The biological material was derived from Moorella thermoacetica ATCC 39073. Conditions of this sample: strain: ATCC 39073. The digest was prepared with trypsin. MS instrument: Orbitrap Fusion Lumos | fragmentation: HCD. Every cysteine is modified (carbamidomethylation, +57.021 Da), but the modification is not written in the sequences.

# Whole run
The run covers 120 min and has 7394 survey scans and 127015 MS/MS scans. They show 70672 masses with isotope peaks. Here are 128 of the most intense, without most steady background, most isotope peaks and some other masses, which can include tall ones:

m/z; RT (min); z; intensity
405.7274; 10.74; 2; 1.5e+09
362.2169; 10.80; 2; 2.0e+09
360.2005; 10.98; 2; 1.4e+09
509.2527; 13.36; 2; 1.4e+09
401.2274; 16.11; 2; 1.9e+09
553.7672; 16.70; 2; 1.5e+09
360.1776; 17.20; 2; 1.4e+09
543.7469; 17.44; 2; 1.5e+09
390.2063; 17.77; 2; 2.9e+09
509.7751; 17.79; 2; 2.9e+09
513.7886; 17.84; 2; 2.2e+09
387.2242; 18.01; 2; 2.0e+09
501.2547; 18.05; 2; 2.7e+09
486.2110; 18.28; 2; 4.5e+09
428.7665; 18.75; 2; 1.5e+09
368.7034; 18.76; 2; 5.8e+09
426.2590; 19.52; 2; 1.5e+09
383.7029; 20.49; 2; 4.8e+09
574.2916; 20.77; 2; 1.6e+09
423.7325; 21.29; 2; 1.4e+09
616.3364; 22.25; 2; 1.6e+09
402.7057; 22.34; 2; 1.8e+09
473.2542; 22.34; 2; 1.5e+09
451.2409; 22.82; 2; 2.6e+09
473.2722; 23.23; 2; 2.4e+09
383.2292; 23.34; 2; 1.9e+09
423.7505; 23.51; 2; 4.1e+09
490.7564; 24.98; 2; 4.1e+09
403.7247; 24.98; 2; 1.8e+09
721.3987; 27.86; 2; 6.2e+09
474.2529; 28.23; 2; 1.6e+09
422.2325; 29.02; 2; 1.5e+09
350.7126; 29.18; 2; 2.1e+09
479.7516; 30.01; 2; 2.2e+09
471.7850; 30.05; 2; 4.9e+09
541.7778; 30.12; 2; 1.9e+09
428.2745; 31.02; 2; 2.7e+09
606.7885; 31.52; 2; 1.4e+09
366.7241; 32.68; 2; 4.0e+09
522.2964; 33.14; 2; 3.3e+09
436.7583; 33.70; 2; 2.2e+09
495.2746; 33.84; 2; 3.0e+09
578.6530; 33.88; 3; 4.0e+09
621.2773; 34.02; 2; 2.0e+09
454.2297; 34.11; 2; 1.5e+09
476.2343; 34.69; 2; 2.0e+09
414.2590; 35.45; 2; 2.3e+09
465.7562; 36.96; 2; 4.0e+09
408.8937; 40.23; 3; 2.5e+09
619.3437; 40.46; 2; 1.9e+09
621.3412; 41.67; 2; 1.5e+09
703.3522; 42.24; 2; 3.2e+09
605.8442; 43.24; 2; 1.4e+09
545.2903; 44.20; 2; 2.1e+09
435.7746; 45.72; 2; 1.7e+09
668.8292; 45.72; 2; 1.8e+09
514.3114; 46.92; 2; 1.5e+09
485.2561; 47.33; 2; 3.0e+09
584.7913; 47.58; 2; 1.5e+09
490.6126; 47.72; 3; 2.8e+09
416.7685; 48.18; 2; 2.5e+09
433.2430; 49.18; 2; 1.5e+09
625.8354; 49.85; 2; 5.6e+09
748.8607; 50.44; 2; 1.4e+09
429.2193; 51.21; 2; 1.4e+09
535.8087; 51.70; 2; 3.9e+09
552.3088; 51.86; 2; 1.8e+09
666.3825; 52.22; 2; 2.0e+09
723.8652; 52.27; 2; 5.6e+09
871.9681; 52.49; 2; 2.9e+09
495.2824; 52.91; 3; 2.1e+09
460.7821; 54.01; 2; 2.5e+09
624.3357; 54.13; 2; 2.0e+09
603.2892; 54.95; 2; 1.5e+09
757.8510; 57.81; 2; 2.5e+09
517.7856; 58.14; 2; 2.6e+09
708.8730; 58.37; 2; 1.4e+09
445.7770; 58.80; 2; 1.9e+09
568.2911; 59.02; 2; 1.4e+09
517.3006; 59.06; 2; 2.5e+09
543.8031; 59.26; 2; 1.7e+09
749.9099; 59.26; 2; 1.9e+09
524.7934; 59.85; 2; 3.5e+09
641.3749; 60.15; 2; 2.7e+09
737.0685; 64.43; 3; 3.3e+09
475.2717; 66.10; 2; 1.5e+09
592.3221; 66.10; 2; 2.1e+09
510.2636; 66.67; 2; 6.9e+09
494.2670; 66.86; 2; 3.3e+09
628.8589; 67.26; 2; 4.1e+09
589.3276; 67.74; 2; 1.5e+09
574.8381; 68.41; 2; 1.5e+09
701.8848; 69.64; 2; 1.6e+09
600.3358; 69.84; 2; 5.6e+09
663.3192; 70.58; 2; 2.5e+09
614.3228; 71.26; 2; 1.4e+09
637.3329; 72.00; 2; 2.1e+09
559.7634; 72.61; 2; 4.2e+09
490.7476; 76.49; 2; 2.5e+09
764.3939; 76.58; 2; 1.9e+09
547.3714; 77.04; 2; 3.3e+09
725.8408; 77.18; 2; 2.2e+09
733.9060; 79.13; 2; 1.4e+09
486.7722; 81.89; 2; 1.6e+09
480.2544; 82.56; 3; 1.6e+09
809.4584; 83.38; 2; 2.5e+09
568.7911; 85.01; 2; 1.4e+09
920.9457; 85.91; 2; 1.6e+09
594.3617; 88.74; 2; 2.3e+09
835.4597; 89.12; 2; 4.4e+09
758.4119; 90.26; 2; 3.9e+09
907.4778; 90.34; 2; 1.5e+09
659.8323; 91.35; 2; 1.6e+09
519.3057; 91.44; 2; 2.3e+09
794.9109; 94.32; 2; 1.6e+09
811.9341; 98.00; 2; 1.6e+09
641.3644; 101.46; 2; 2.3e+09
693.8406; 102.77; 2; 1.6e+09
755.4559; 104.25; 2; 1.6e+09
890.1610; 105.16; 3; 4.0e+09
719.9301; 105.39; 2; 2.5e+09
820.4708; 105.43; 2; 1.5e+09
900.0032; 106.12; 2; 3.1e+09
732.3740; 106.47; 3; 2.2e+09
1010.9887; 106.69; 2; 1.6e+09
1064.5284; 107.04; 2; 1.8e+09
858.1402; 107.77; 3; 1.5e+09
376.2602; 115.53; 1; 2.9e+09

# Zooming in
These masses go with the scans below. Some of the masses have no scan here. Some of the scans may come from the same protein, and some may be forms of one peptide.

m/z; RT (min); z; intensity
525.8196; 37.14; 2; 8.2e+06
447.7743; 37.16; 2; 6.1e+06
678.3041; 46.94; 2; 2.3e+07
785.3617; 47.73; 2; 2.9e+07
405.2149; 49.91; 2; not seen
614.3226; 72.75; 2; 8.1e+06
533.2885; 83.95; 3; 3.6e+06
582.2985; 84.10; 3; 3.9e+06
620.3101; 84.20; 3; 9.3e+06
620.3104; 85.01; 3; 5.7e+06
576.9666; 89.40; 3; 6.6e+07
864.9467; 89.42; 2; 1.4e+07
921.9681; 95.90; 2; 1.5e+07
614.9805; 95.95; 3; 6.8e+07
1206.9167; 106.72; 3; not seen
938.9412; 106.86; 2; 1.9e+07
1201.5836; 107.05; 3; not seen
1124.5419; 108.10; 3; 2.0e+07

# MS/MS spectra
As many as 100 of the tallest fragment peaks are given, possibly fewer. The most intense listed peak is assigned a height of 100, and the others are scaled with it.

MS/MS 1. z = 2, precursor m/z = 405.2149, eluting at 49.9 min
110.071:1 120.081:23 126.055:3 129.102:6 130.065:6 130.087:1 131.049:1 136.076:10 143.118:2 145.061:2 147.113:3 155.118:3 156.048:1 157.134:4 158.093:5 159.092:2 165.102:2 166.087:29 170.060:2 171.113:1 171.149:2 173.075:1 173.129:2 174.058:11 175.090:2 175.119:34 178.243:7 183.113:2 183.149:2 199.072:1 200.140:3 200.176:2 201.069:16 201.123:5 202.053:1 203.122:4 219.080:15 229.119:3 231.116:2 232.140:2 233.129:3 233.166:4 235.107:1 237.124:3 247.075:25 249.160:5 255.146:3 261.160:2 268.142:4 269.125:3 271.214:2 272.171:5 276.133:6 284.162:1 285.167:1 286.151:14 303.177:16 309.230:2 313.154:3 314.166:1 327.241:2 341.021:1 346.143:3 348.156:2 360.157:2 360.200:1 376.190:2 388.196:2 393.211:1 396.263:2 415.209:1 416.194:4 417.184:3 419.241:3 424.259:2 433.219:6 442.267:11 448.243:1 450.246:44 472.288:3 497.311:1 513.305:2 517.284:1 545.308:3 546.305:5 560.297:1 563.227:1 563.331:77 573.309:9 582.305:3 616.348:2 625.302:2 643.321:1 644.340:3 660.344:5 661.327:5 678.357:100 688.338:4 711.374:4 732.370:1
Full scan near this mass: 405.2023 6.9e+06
Peak assignments: -
Proposed peptides: not identified

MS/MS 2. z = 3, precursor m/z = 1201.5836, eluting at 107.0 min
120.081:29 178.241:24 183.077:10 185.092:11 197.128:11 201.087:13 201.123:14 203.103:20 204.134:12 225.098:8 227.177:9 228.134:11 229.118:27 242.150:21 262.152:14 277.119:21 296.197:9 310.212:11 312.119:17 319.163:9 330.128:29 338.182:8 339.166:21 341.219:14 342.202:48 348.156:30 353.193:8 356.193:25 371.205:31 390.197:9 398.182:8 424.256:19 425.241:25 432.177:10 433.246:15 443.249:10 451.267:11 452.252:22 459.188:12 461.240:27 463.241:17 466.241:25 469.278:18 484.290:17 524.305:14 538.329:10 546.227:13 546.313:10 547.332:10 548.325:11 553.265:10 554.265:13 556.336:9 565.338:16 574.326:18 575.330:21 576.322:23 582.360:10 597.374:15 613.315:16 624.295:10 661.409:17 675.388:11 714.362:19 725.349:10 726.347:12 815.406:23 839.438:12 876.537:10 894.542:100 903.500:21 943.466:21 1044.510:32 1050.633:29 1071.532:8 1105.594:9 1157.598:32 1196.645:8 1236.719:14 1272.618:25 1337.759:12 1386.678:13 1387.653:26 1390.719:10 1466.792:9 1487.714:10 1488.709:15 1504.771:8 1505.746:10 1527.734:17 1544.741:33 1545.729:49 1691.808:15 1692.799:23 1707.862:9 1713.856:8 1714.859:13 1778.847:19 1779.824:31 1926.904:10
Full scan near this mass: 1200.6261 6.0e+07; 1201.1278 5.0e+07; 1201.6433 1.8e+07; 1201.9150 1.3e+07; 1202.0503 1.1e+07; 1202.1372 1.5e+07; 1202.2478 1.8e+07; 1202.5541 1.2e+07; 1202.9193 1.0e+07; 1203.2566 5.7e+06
Peak assignments:
- 371.21: y_3
- 484.29: y_4
- 597.37: y_5
- 894.54: y_8
- 1050.63: y_10
- 1236.72: y_11
- 1337.76: y_12
- 1466.79: y_13
- 1071.53: y_18++
- 229.12: b_2
- 342.20: b_3
- 556.34: b_5
- 353.19: y_3-H2O
- 876.54: y_8-H2O
- 538.33: b_5-H2O
- 201.12: a_2
- 338.18: LHS internal
- 398.18: PWN internal
- 443.25: DLLT internal
- 451.27: LLHS internal
- 661.41: PSILLH internal
Proposed peptides:
#1 LDLLTVDGSGGGTGMSPWNM[+15.9949]METWGVPSILLHSK (45%)
#2 LDLLTVDGSGGGTGMSPWNMM[+15.9949]ETWGVPSILLHSK (40%)
From: Glutamate synthase (NADPH) GltB2 subunit (Moth_1179, Q2RJ96)
Probable second peptide in the scan: EAEFFSFGTNDLTQTTFGFSR/2 at m/z 1201.55, with b_2 201.09, y_2 262.15, b_3 330.13, y_4 466.24, y_5 613.32, y_6 714.36, y_7 815.41, y_8 943.47, y_9 1044.51, y_10 1157.60, y_11 1272.62, y_13 1487.71, y_14 1544.74, y_15 1691.81, y_16 1778.85

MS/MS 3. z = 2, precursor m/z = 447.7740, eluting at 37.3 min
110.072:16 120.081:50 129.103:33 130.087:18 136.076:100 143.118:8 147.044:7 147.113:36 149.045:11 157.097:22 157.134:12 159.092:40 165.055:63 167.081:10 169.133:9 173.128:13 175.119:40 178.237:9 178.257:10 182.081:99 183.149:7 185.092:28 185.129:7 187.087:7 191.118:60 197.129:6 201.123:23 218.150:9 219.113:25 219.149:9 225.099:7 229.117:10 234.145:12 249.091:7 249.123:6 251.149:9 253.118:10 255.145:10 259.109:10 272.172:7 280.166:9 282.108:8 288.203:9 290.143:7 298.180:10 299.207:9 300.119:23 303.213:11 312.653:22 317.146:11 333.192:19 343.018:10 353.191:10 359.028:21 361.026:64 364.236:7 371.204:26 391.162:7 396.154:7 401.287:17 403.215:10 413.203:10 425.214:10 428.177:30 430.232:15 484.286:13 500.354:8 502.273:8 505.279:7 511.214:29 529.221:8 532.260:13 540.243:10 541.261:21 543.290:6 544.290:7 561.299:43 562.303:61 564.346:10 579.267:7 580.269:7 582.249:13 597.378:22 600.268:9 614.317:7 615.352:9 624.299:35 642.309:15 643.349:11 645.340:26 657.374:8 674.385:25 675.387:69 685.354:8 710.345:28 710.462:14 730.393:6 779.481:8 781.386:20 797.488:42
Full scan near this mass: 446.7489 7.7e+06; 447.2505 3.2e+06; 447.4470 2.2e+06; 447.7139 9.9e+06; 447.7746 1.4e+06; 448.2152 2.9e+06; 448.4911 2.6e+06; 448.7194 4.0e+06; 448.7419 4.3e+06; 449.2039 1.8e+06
Peak assignments:
- 147.11: y_1
- 234.15: y_2
- 371.20: y_3
- 484.29: y_4
- 597.38: y_5
- 710.46: y_6
- 797.49: y_7
- 185.09: b_2
- 298.18: b_3
- 129.10: y_1-H2O
- 130.09: y_1-NH3
- 353.19: y_3-H2O
- 779.48: y_7-H2O
- 167.08: b_2-H2O
- 280.17: b_3-H2O
- 157.10: a_2
- 110.07: imm(H)
Proposed peptides:
#1 PSILLHSK (99%)
From: Glutamate synthase (NADPH) GltB2 subunit (Moth_1179, Q2RJ96)

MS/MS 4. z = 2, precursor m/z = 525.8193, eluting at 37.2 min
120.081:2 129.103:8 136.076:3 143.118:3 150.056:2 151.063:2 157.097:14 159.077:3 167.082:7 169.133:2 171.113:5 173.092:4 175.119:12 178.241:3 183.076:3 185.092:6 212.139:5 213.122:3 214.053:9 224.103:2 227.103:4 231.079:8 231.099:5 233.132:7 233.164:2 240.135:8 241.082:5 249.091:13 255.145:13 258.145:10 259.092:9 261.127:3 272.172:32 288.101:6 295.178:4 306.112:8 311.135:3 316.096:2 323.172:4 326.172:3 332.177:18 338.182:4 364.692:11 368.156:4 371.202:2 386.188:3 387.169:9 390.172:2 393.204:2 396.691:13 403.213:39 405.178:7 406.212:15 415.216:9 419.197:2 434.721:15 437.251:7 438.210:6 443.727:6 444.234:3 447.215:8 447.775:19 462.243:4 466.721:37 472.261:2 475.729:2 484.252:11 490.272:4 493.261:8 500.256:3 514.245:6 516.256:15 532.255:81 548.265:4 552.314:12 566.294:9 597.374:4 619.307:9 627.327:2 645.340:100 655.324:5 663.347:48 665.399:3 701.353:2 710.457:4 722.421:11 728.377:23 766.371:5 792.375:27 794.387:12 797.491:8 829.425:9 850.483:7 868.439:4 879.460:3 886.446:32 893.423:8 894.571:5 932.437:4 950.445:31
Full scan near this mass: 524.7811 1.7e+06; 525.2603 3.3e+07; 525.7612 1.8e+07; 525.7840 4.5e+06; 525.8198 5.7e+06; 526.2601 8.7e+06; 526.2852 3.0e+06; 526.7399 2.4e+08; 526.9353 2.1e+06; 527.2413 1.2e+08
Relative to scan 3, this peptide measures about 156.09 Da heavier. The two peak together, so the shorter may have broken off the longer in the ion source. Shared peaks include scan 3's y_3, y_5, y_6 and y_7.
Peak assignments:
- 371.20: y_3
- 597.37: y_5
- 710.46: y_6
- 797.49: y_7
- 447.78: y_8++
- 157.10: b_2
- 323.17: b_4-H2O
- 129.10: a_2
Proposed peptides:
#1 GVPSILLHSK (65%)
From: Glutamate synthase (NADPH) GltB2 subunit (Moth_1179, Q2RJ96), if the peptide is right

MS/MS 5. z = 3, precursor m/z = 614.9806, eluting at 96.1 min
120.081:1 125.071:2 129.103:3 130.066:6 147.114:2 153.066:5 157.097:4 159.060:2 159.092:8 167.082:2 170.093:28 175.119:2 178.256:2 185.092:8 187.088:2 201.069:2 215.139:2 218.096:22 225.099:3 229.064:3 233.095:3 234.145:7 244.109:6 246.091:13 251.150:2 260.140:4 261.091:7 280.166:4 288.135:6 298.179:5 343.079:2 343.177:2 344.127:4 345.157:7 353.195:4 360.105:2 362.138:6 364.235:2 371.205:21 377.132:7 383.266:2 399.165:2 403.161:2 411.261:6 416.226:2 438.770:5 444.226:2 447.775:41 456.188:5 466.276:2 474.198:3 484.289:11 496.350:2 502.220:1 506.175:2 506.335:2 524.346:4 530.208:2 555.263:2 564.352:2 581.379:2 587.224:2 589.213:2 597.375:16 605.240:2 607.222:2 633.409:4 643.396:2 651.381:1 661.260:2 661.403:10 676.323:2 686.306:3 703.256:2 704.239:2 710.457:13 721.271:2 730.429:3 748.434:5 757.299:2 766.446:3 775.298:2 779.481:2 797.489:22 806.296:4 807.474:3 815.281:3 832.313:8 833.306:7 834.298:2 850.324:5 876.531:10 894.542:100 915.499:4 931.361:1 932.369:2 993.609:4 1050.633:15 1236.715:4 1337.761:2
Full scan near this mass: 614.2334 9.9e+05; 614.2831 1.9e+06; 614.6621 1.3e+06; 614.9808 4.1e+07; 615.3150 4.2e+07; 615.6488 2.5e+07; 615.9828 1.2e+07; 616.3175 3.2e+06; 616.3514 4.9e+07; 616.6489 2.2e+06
Against scan 3, this peptide measures about 948.39 Da heavier. The peaks in common include that scan's y_1, y_2, y_3, y_4, y_5, y_6 and y_7.
Peak assignments:
- 147.11: y_1
- 234.15: y_2
- 371.21: y_3
- 484.29: y_4
- 597.38: y_5
- 710.46: y_6
- 797.49: y_7
- 894.54: y_8
- 447.78: y_8++
- 993.61: y_9
- 1050.63: y_10
- 1236.72: y_11
- 1337.76: y_12
- 246.09: b_2
- 377.13: b_3
- 506.18: b_4
- 607.22: b_5
- 850.32: b_7
- 129.10: y_1-H2O
- 353.20: y_3-H2O
- 466.28: y_4-H2O
- 779.48: y_7-H2O
- 876.53: y_8-H2O
- 438.77: y_8-H2O++
- 229.06: b_2-NH3
- 360.11: b_3-NH3
- 589.21: b_5-H2O
- 775.30: b_6-H2O
- 832.31: b_7-H2O
- 932.37: b_8-NH3
- 218.10: a_2
- 157.10: GV internal
- 167.08: PS-H2O internal
- 185.09: PS internal
- 225.10: HS internal
- 233.10: ME-CO internal
- 244.11: WG internal
- 251.15: LH internal
- 260.14: TW-CO internal
- 261.09: ME internal
- 280.17: PSI-H2O internal
- 288.14: TW internal
- 298.18: PSI internal
- 343.18: WGV internal
- 344.13: MET-H2O internal
- 345.16: TWG internal
- 362.14: MET internal
- 364.24: LLH internal
- 411.26: PSIL internal
- 444.23: TWGV internal
- 474.20: ETWG internal
- 524.35: PSILL internal
- 661.40: PSILLH internal
- 159.09: imm(W)
Proposed peptides:
#1 NMMETWGVPSILLHSK (99%)
From: Glutamate synthase (NADPH) GltB2 subunit (Moth_1179, Q2RJ96)

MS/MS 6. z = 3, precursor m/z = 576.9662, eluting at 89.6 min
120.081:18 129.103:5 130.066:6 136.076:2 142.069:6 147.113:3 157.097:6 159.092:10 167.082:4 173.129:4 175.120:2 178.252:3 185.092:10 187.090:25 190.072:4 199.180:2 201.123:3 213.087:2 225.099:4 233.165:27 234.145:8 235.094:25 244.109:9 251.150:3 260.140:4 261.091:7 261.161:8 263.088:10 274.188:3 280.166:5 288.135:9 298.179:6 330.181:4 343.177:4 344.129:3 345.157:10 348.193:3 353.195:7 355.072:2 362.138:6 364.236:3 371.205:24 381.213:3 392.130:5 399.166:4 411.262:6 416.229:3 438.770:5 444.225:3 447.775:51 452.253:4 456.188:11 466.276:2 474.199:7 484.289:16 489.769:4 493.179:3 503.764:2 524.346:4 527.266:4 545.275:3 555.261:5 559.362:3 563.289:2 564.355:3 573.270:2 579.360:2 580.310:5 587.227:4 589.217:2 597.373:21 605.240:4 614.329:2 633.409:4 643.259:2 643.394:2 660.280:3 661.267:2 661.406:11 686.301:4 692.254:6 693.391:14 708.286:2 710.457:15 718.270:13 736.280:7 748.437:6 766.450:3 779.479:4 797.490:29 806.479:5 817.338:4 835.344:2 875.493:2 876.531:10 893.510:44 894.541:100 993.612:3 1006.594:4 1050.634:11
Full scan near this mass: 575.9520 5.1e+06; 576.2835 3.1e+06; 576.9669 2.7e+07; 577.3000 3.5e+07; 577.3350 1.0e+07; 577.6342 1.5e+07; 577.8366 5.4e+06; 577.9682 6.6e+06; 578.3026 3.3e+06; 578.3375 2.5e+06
Relative to scan 5, this peptide measures about 114.04 Da lighter. Recurring here: that scan's y_4, y_5, y_6, y_7, y_8, y_8++, y_9 and y_10. Shifted by that mass: scan 5's b_3 to 263.09 (b_2 here), b_4 to 392.13 (b_3 here), b_5 to 493.18 (b_4 here), b_7 to 736.28 (b_6 here).
Peak assignments:
- 147.11: y_1
- 234.15: y_2
- 371.21: y_3
- 484.29: y_4
- 597.37: y_5
- 710.46: y_6
- 797.49: y_7
- 894.54: y_8
- 447.78: y_8++
- 993.61: y_9
- 1050.63: y_10
- 263.09: b_2
- 392.13: b_3
- 493.18: b_4
- 736.28: b_6
- 835.34: b_7
- 129.10: y_1-H2O
- 353.20: y_3-H2O
- 466.28: y_4-H2O
- 579.36: y_5-H2O
- 779.48: y_7-H2O
- 876.53: y_8-H2O
- 438.77: y_8-H2O++
- 718.27: b_6-H2O
- 817.34: b_7-H2O
- 235.09: a_2
- 708.29: a_6
- 157.10: GV internal
- 167.08: PS-H2O internal
- 173.13: SI-CO internal
- 185.09: PS internal
- 201.12: SI internal
- 225.10: HS internal
- 244.11: WG internal
- 251.15: LH internal
- 260.14: TW-CO internal
- 261.09: ME internal
- 280.17: PSI-H2O internal
- 288.14: TW internal
- 298.18: PSI internal
- 343.18: WGV internal
- 344.13: MET-H2O internal
- 345.16: TWG internal
- 362.14: MET internal
- 364.24: LLH internal
- 411.26: PSIL internal
- 444.23: TWGV internal
- 474.20: ETWG internal
- 524.35: PSILL internal
- 661.41: PSILLH internal
- 159.09: imm(W)
Proposed peptides:
#1 MMETWGVPSILLHSK (99%)
From: Glutamate synthase (NADPH) GltB2 subunit (Moth_1179, Q2RJ96)

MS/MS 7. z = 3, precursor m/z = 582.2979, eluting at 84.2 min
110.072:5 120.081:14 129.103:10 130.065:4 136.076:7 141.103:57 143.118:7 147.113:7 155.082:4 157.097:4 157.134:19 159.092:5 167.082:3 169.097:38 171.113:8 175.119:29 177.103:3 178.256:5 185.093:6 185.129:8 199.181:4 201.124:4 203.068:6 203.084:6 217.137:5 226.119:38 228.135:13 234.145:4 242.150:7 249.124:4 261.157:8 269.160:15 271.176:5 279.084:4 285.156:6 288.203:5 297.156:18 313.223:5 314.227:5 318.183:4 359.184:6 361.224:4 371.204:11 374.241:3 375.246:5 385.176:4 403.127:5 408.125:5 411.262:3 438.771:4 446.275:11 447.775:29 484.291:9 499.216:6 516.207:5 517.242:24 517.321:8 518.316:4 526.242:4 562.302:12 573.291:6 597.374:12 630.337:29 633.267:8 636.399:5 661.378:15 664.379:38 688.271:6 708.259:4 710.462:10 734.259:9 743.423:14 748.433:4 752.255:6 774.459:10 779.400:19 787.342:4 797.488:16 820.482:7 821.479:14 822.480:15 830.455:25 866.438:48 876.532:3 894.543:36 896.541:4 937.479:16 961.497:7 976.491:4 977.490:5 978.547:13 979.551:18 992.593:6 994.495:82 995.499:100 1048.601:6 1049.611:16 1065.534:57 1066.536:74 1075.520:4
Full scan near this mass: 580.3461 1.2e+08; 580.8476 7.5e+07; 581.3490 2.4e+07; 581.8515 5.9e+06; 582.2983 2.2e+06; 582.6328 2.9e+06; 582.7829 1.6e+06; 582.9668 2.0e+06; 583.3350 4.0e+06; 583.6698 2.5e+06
Compared with scan 6, the neutral mass is about 16.00 Da heavier. Shared peaks include that scan's y_2, y_3, y_4, y_5, y_6, y_7, y_8 and y_8++. Shifted by that mass: scan 6's b_2 to 279.08, b_3 to 408.13.
Peak assignments:
- 147.11: y_1
- 234.15: y_2
- 371.20: y_3
- 484.29: y_4
- 597.37: y_5
- 710.46: y_6
- 797.49: y_7
- 894.54: y_8
- 447.78: y_8++
- 279.08: b_2
- 408.13: b_3
- 129.10: y_1-H2O
- 177.10: y_3-H2O++
- 876.53: y_8-H2O
- 438.77: y_8-H2O++
- 734.26: b_6-H2O
- 787.34: b_7-CH4SO
- 110.07: imm(H)
- 159.09: imm(W)
Proposed peptides:
#1 MM[+15.9949]ETWGVPSILLHSK (55%)
#2 M[+15.9949]METWGVPSILLHSK (35%)
From: Glutamate synthase (NADPH) GltB2 subunit (Moth_1179, Q2RJ96)

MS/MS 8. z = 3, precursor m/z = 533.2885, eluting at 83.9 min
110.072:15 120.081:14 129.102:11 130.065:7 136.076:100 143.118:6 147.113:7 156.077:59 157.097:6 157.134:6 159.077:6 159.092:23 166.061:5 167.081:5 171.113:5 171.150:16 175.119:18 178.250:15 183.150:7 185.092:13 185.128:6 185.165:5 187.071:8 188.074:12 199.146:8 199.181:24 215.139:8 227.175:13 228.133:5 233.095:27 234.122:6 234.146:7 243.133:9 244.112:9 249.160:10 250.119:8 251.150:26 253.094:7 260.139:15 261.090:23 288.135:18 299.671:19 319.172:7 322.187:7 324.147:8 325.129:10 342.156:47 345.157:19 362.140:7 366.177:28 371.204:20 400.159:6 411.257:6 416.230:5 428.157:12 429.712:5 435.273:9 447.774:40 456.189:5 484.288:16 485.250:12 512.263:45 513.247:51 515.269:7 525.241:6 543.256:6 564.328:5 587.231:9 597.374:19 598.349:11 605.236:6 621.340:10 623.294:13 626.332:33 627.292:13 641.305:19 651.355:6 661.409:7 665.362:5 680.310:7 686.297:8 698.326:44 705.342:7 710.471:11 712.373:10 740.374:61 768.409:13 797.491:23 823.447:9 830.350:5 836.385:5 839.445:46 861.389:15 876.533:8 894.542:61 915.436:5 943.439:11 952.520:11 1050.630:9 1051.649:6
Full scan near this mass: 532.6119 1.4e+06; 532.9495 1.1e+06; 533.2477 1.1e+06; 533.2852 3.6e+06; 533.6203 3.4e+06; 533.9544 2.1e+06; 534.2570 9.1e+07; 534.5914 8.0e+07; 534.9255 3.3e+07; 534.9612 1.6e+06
Compared with scan 6, the neutral mass is about 131.03 Da lighter. The peaks in common include scan 6's y_2, y_3, y_4, y_5, y_7, y_8, y_8++ and y_10. Shifted by that mass: scan 6's b_3 to 261.09 (b_2 here), b_4 to 362.14 (b_3 here), b_6 to 605.24 (b_5 here).
Peak assignments:
- 147.11: y_1
- 234.15: y_2
- 371.20: y_3
- 484.29: y_4
- 597.37: y_5
- 797.49: y_7
- 894.54: y_8
- 447.77: y_8++
- 1050.63: y_10
- 261.09: b_2
- 362.14: b_3
- 605.24: b_5
- 129.10: y_1-H2O
- 876.53: y_8-H2O
- 587.23: b_5-H2O
- 686.30: b_6-H2O
- 233.10: a_2
- 345.16: TWG internal
- 110.07: imm(H)
- 159.09: imm(W)
Proposed peptides:
#1 METWGVPSILLHSK (99%)
From: Glutamate synthase (NADPH) GltB2 subunit (Moth_1179, Q2RJ96)

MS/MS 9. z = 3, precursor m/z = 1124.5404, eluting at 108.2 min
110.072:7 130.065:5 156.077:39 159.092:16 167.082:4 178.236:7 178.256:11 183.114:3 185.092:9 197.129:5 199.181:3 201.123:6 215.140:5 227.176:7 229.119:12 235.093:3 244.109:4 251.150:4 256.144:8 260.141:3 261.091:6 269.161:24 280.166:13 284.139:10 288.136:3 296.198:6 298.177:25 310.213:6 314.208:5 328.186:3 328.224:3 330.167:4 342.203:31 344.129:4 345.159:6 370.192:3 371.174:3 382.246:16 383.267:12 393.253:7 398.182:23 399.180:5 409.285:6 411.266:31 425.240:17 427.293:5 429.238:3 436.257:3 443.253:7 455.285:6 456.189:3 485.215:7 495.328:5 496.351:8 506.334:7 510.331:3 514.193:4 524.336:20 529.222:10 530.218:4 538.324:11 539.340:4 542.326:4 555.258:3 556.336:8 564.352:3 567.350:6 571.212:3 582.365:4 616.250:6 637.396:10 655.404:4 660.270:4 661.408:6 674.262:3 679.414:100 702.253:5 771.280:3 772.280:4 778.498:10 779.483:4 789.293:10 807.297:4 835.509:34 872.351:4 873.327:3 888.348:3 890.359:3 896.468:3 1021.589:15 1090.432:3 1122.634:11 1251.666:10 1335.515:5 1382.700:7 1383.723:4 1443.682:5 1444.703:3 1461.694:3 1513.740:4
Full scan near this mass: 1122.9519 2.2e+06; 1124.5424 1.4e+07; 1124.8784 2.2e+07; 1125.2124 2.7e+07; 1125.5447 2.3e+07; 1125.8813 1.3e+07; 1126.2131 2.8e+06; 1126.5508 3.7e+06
Peak assignments:
- 156.08: y_1
- 269.16: y_2
- 382.25: y_3
- 495.33: y_4
- 582.37: y_5
- 679.41: y_6
- 835.51: y_8
- 1021.59: y_9
- 1122.63: y_10
- 1251.67: y_11
- 1382.70: y_12
- 1513.74: y_13
- 229.12: b_2
- 342.20: b_3
- 455.29: b_4
- 556.34: b_5
- 655.40: b_6
- 1461.69: b_16
- 251.15: y_2-H2O
- 564.35: y_5-H2O
- 661.41: y_6-H2O
- 538.32: b_5-H2O
- 637.40: b_6-H2O
- 896.47: b_9-H2O
- 1443.68: b_16-H2O
- 201.12: a_2
- 314.21: a_3
- 427.29: a_4
- 167.08: SP-H2O internal
- 185.09: SP internal
- 197.13: VP internal
- 199.18: LL-CO internal
- 215.14: LT internal
- 227.18: LL internal
- 244.11: WG internal
- 256.14: PW-CO internal
- 260.14: TW-CO internal
- 261.09: ME internal
- 280.17: PSI-H2O internal
- 284.14: PW internal
- 288.14: TW internal
- 298.18: PSI internal
- 310.21: LLT-H2O internal
- 328.22: LLT internal
- 345.16: TWG internal
- 371.17: SPW internal
- 398.18: PWN internal
- 429.24: LTVD internal
- 443.25: DLLT internal
- 485.22: SPWN internal
- 529.22: PWNM internal
- 110.07: imm(H)
- 159.09: imm(W)
Proposed peptides:
#1 LDLLTVDGSGGGTGMSPWNMMETWGVPSILLH (99%)
From: Glutamate synthase (NADPH) GltB2 subunit (Moth_1179, Q2RJ96)

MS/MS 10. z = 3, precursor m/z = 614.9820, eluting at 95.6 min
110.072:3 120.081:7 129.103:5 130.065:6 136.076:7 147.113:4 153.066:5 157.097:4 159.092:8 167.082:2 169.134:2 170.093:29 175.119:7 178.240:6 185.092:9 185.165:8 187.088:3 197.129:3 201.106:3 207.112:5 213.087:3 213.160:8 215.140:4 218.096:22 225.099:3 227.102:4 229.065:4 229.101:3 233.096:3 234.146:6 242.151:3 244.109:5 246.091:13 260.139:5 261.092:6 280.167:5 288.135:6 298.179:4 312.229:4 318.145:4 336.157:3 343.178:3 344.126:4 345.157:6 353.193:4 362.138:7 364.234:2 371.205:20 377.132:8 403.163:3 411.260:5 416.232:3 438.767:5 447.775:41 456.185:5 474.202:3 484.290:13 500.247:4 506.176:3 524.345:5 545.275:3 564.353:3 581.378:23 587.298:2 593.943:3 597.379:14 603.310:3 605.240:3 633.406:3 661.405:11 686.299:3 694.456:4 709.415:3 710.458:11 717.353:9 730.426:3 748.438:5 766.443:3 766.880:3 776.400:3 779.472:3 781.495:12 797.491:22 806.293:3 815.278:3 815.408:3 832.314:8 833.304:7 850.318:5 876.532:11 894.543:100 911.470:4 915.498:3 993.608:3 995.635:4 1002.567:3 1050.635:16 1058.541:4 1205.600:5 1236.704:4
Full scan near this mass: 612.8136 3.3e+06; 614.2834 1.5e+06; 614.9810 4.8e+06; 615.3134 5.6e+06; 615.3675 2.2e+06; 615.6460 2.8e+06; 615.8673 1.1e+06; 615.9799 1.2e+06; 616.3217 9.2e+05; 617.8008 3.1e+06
Same precursor as scan 5. Recurring here: scan 5's y_5, y_6, y_7, y_8, y_8++, y_9, y_10 and y_11.
Peak assignments:
- 147.11: y_1
- 234.15: y_2
- 371.21: y_3
- 484.29: y_4
- 597.38: y_5
- 710.46: y_6
- 797.49: y_7
- 894.54: y_8
- 447.78: y_8++
- 993.61: y_9
- 1050.64: y_10
- 1236.70: y_11
- 246.09: b_2
- 377.13: b_3
- 506.18: b_4
- 850.32: b_7
- 129.10: y_1-H2O
- 353.19: y_3-H2O
- 876.53: y_8-H2O
- 438.77: y_8-H2O++
- 229.07: b_2-NH3
- 832.31: b_7-H2O
- 833.30: b_7-NH3
- 218.10: a_2
- 157.10: GV internal
- 167.08: PS-H2O internal
- 169.13: VP-CO internal
- 185.09: PS internal
- 197.13: VP internal
- 225.10: HS internal
- 233.10: ME-CO internal
- 244.11: WG internal
- 260.14: TW-CO internal
- 261.09: ME internal
- 280.17: PSI-H2O internal
- 288.14: TW internal
- 298.18: PSI internal
- 343.18: WGV internal
- 344.13: MET-H2O internal
- 345.16: TWG internal
- 362.14: MET internal
- 364.23: LLH internal
- 411.26: PSIL internal
- 474.20: ETWG internal
- 524.35: PSILL internal
- 661.41: PSILLH internal
- 110.07: imm(H)
- 159.09: imm(W)
Proposed peptides:
#1 NMMETWGVPSILLHSK (99%)
From: Glutamate synthase (NADPH) GltB2 subunit (Moth_1179, Q2RJ96)

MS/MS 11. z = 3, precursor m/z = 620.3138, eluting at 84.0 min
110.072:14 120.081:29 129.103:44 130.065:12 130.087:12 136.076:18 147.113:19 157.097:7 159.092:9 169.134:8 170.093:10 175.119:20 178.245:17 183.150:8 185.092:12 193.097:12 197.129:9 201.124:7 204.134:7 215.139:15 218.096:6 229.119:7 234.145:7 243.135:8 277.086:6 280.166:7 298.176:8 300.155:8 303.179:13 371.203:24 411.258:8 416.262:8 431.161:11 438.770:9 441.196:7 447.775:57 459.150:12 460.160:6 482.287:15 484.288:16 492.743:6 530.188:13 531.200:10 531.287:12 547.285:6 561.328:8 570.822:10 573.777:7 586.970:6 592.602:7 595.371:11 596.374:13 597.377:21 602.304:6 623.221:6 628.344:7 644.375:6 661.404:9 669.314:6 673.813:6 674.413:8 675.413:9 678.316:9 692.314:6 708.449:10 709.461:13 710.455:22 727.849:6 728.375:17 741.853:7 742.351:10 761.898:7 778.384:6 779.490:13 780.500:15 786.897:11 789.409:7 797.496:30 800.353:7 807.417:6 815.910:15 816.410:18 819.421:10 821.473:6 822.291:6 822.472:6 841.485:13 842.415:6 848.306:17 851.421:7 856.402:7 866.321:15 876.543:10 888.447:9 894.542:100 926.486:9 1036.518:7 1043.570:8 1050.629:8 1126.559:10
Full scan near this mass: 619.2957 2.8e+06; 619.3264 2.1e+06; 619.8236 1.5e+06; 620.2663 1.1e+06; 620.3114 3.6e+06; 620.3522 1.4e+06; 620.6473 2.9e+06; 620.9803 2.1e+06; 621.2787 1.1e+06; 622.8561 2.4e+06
Compared with scan 10, this peptide measures about 16.00 Da heavier. Shared peaks include that scan's y_3, y_4, y_5, y_6, y_7, y_8, y_8++ and y_10. Moved by the same mass: that scan's b_7 to 866.32.
Peak assignments:
- 147.11: y_1
- 234.15: y_2
- 371.20: y_3
- 484.29: y_4
- 597.38: y_5
- 710.46: y_6
- 797.50: y_7
- 894.54: y_8
- 447.78: y_8++
- 1050.63: y_10
- 807.42: y_14++
- 623.22: b_5
- 866.32: b_7
- 129.10: y_1-H2O
- 130.09: y_1-NH3
- 779.49: y_7-H2O
- 876.54: y_8-H2O
- 438.77: y_8-H2O++
- 848.31: b_7-H2O
- 218.10: a_2
- 280.17: PSI-H2O internal
- 298.18: PSI internal
- 411.26: PSIL internal
- 661.40: PSILLH internal
- 110.07: imm(H)
- 159.09: imm(W)
Proposed peptides:
#1 NMM[+15.9949]ETWGVPSILLHSK (95%)
From: Glutamate synthase (NADPH) GltB2 subunit (Moth_1179, Q2RJ96)

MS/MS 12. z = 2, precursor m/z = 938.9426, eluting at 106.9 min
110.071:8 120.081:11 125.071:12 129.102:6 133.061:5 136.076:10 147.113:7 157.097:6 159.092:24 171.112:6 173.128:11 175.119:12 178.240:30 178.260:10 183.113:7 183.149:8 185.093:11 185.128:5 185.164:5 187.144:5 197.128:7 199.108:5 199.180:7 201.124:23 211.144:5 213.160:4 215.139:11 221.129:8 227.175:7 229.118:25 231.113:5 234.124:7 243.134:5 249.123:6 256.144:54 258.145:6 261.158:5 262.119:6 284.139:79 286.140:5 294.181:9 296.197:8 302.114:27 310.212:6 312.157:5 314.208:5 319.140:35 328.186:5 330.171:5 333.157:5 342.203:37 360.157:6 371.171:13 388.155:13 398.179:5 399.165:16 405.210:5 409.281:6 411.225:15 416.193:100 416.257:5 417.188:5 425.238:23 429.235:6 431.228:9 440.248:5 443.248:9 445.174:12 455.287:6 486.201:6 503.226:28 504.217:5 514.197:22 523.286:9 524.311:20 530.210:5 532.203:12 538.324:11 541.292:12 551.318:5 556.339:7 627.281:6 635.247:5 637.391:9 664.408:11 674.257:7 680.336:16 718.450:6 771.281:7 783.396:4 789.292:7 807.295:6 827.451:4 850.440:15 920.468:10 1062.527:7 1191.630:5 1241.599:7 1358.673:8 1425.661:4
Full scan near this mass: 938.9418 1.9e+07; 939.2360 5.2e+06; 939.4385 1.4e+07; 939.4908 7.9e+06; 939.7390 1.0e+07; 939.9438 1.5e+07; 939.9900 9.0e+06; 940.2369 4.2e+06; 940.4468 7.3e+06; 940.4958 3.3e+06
Relative to scan 9, this peptide measures about 1494.73 Da lighter. The peaks in common include that scan's b_2, b_3, b_4 and b_5.
Peak assignments:
- 133.06: y_1
- 319.14: y_2
- 416.19: y_3
- 503.23: y_4
- 229.12: b_2
- 342.20: b_3
- 455.29: b_4
- 556.34: b_5
- 827.45: b_8
- 302.11: y_2-NH3
- 399.17: y_3-NH3
- 486.20: y_4-NH3
- 674.26: y_6-NH3
- 538.32: b_5-H2O
- 637.39: b_6-H2O
- 201.12: a_2
- 314.21: a_3
- 371.17: SPW internal
- 429.24: LTVD internal
- 443.25: DLLT internal
- 159.09: imm(W)
Proposed peptides:
#1 LDLLTVDGSGGGTGMSPWN (99%)
From: Glutamate synthase (NADPH) GltB2 subunit (Moth_1179, Q2RJ96)

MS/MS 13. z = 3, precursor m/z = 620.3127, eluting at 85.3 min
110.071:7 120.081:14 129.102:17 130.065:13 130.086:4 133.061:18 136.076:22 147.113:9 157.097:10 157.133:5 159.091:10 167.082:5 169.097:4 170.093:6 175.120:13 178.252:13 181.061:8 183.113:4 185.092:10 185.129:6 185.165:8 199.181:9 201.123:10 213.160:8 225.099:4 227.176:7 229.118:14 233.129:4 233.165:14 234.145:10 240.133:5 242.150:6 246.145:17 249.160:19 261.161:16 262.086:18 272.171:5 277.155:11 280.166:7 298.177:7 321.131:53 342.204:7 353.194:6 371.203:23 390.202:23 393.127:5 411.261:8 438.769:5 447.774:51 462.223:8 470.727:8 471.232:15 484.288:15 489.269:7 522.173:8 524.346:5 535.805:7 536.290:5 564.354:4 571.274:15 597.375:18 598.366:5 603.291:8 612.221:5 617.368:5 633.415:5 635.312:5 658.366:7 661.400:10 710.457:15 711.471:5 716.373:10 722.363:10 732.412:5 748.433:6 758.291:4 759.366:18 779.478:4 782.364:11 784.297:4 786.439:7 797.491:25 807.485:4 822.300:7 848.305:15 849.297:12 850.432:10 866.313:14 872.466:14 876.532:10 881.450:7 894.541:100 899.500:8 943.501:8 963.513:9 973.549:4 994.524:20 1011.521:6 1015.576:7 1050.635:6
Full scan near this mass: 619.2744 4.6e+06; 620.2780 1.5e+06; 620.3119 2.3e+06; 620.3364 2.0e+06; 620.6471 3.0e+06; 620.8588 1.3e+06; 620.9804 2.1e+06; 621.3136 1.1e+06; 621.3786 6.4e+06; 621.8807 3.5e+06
Same precursor as scan 11. A modification may sit on another residue here, which would move the fragments between the two sites. Shared peaks include that scan's y_3, y_4, y_5, y_6, y_7, y_8, y_8++ and y_10.
Peak assignments:
- 147.11: y_1
- 234.15: y_2
- 371.20: y_3
- 484.29: y_4
- 597.38: y_5
- 710.46: y_6
- 797.49: y_7
- 894.54: y_8
- 447.77: y_8++
- 1050.64: y_10
- 262.09: b_2
- 393.13: b_3
- 522.17: b_4
- 866.31: b_7
- 129.10: y_1-H2O
- 130.09: y_1-NH3
- 353.19: y_3-H2O
- 779.48: y_7-H2O
- 876.53: y_8-H2O
- 438.77: y_8-H2O++
- 848.31: b_7-H2O
- 849.30: b_7-NH3
- 280.17: PSI-H2O internal
- 298.18: PSI internal
- 411.26: PSIL internal
- 524.35: PSILL internal
- 661.40: PSILLH internal
- 110.07: imm(H)
- 159.09: imm(W)
Proposed peptides:
#1 NM[+15.9949]METWGVPSILLHSK (90%)
#2 NMM[+15.9949]ETWGVPSILLHSK (10%)
From: Glutamate synthase (NADPH) GltB2 subunit (Moth_1179, Q2RJ96)

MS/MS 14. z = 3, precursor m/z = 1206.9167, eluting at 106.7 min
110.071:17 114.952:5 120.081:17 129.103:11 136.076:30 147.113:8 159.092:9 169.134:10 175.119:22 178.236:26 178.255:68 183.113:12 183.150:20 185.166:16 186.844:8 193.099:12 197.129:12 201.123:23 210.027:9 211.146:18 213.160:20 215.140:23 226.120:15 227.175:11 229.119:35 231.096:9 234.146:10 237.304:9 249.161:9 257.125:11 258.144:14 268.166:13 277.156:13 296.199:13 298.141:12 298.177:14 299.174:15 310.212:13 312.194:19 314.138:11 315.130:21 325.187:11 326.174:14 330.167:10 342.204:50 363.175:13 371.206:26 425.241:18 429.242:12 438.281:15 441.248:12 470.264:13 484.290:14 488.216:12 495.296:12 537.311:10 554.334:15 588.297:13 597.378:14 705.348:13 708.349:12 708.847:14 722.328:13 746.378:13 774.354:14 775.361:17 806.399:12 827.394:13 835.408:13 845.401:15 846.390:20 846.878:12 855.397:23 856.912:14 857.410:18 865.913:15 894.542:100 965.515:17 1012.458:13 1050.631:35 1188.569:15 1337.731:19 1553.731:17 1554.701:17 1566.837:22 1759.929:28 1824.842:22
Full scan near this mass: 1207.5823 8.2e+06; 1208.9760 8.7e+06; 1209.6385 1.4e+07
Peak assignments:
- 147.11: y_1
- 234.15: y_2
- 371.21: y_3
- 484.29: y_4
- 597.38: y_5
- 894.54: y_8
- 1050.63: y_10
- 1188.57: y_20++
- 229.12: b_2
- 342.20: b_3
- 129.10: y_1-H2O
- 201.12: a_2
- 298.18: PSI internal
- 110.07: imm(H)
- 159.09: imm(W)
Proposed peptides:
#1 LDLLTVDGSGGGTGMSPWNM[+15.9949]M[+15.9949]ETWGVPSILLHSK (35%)
#2 LDLLTVDGSGGGTGM[+15.9949]SPWNMM[+15.9949]ETWGVPSILLHSK (30%)
#3 LDLLTVDGSGGGTGM[+15.9949]SPWNM[+15.9949]METWGVPSILLHSK (25%)
From: Glutamate synthase (NADPH) GltB2 subunit (Moth_1179, Q2RJ96)

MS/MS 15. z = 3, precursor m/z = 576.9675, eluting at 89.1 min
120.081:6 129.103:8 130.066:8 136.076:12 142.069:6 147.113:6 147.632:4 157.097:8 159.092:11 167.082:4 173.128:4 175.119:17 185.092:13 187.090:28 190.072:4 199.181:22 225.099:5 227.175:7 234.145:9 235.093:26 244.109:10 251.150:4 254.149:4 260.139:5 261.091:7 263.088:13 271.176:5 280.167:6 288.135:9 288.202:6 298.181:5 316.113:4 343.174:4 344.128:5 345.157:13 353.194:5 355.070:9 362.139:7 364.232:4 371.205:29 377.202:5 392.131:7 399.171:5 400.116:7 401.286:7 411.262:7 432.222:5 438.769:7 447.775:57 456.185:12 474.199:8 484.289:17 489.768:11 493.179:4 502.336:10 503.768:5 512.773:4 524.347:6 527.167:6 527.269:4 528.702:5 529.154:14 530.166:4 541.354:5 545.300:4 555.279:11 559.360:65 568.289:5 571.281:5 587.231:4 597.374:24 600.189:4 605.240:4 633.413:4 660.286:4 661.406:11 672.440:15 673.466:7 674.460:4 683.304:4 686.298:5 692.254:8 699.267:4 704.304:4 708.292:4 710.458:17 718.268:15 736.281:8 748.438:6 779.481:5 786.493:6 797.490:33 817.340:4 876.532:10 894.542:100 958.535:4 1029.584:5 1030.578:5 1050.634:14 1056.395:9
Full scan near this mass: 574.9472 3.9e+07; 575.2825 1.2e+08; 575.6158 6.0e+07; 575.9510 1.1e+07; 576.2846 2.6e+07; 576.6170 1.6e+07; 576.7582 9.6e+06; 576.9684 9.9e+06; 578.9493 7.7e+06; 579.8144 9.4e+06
Same precursor as scan 6 and at about the same time. Recurring here: that scan's y_3, y_4, y_5, y_6, y_7, y_8, y_8++ and y_10.
Peak assignments:
- 147.11: y_1
- 234.15: y_2
- 371.21: y_3
- 484.29: y_4
- 597.37: y_5
- 710.46: y_6
- 797.49: y_7
- 894.54: y_8
- 447.78: y_8++
- 1050.63: y_10
- 263.09: b_2
- 392.13: b_3
- 493.18: b_4
- 736.28: b_6
- 129.10: y_1-H2O
- 353.19: y_3-H2O
- 779.48: y_7-H2O
- 876.53: y_8-H2O
- 438.77: y_8-H2O++
- 718.27: b_6-H2O
- 817.34: b_7-H2O
- 235.09: a_2
- 157.10: GV internal
- 167.08: PS-H2O internal
- 185.09: PS internal
- 199.18: IL-CO internal
- 225.10: HS internal
- 227.18: IL internal
- 244.11: WG internal
- 251.15: LH internal
- 254.15: GVP internal
- 260.14: TW-CO internal
- 261.09: ME internal
- 288.14: TW internal
- 344.13: MET-H2O internal
- 345.16: TWG internal
- 362.14: MET internal
- 411.26: PSIL internal
- 474.20: ETWG internal
- 524.35: PSILL internal
- 661.41: PSILLH internal
- 159.09: imm(W)
Proposed peptides:
#1 MMETWGVPSILLHSK (99%)
From: Glutamate synthase (NADPH) GltB2 subunit (Moth_1179, Q2RJ96)

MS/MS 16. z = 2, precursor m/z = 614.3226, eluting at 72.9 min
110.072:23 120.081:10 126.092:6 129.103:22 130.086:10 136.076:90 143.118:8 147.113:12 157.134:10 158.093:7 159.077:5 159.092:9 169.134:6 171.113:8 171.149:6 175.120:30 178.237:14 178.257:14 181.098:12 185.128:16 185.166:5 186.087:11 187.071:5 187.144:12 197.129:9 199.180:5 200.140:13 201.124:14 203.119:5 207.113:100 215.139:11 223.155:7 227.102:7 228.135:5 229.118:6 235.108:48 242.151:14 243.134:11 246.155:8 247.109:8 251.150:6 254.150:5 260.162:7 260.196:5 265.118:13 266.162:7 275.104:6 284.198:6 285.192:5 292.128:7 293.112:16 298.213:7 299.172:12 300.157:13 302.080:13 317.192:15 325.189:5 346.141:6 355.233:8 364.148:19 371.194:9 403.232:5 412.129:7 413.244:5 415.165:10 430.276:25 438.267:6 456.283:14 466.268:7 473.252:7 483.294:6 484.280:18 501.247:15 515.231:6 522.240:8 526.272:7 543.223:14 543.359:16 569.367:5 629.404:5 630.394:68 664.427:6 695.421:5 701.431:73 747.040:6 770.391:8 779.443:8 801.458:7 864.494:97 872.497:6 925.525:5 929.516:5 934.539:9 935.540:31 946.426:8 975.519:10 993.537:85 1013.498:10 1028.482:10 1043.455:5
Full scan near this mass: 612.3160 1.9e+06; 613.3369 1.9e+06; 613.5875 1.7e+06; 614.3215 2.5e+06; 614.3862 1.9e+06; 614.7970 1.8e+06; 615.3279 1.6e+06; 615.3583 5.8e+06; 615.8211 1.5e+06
Peak assignments:
- 175.12: y_1
- 246.16: y_2
- 317.19: y_3
- 430.28: y_4
- 543.36: y_5
- 630.39: y_6
- 701.43: y_7
- 864.49: y_8
- 993.54: y_9
- 235.11: b_2
- 364.15: b_3
- 158.09: y_1-NH3
- 975.52: y_9-H2O
- 346.14: b_3-H2O
- 207.11: a_2
- 157.13: LA-CO internal
- 159.08: AS internal
- 185.13: LA internal
- 201.12: SL internal
- 265.12: YE-CO internal
- 275.10: YE-H2O internal
- 293.11: YE internal
- 298.21: LLA internal
- 136.08: imm(Y)
Proposed peptides:
#1 AYEYASLLAAR (99%)
From: Glutamate synthase (NADPH) GltB2 subunit (Moth_1179, Q2RJ96)

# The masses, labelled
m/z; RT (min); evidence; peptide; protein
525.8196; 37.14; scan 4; GVPSILLHSK (uncertain); Glutamate synthase (NADPH) GltB2 subunit (Q2RJ96), if the peptide is right
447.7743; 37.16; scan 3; PSILLHSK; Glutamate synthase (NADPH) GltB2 subunit (Q2RJ96)
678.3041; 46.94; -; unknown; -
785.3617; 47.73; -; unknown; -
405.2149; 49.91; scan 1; unknown; -
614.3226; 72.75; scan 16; AYEYASLLAAR; Glutamate synthase (NADPH) GltB2 subunit (Q2RJ96)
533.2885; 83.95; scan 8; METWGVPSILLHSK; Glutamate synthase (NADPH) GltB2 subunit (Q2RJ96)
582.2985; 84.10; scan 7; MM[+15.9949]ETWGVPSILLHSK (site uncertain); Glutamate synthase (NADPH) GltB2 subunit (Q2RJ96)
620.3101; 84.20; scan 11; NMM[+15.9949]ETWGVPSILLHSK; Glutamate synthase (NADPH) GltB2 subunit (Q2RJ96)
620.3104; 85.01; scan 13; NM[+15.9949]METWGVPSILLHSK (site uncertain); Glutamate synthase (NADPH) GltB2 subunit (Q2RJ96)
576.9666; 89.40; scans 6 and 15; MMETWGVPSILLHSK; Glutamate synthase (NADPH) GltB2 subunit (Q2RJ96)
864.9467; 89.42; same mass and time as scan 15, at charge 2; MMETWGVPSILLHSK; Glutamate synthase (NADPH) GltB2 subunit (Q2RJ96)
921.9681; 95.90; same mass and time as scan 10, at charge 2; NMMETWGVPSILLHSK; Glutamate synthase (NADPH) GltB2 subunit (Q2RJ96)
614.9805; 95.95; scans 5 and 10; NMMETWGVPSILLHSK; Glutamate synthase (NADPH) GltB2 subunit (Q2RJ96)
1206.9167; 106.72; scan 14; LDLLTVDGSGGGTGMSPWNM[+15.9949]M[+15.9949]ETWGVPSILLHSK (site uncertain); Glutamate synthase (NADPH) GltB2 subunit (Q2RJ96)
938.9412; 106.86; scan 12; LDLLTVDGSGGGTGMSPWN; Glutamate synthase (NADPH) GltB2 subunit (Q2RJ96)
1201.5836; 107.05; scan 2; LDLLTVDGSGGGTGMSPWNM[+15.9949]METWGVPSILLHSK (site uncertain); Glutamate synthase (NADPH) GltB2 subunit (Q2RJ96)
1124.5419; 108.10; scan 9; LDLLTVDGSGGGTGMSPWNMMETWGVPSILLH; Glutamate synthase (NADPH) GltB2 subunit (Q2RJ96)

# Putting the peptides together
- Scans 2, 3, 5, 6, 7, 8, 9, 10, 11, 12, 13, 14, 15 and 16: 8 peptides of Glutamate synthase (NADPH) GltB2 subunit (Moth_1179, Q2RJ96). These scans cover residues 333-377 of its 546 residues. Scan 4 may belong here too.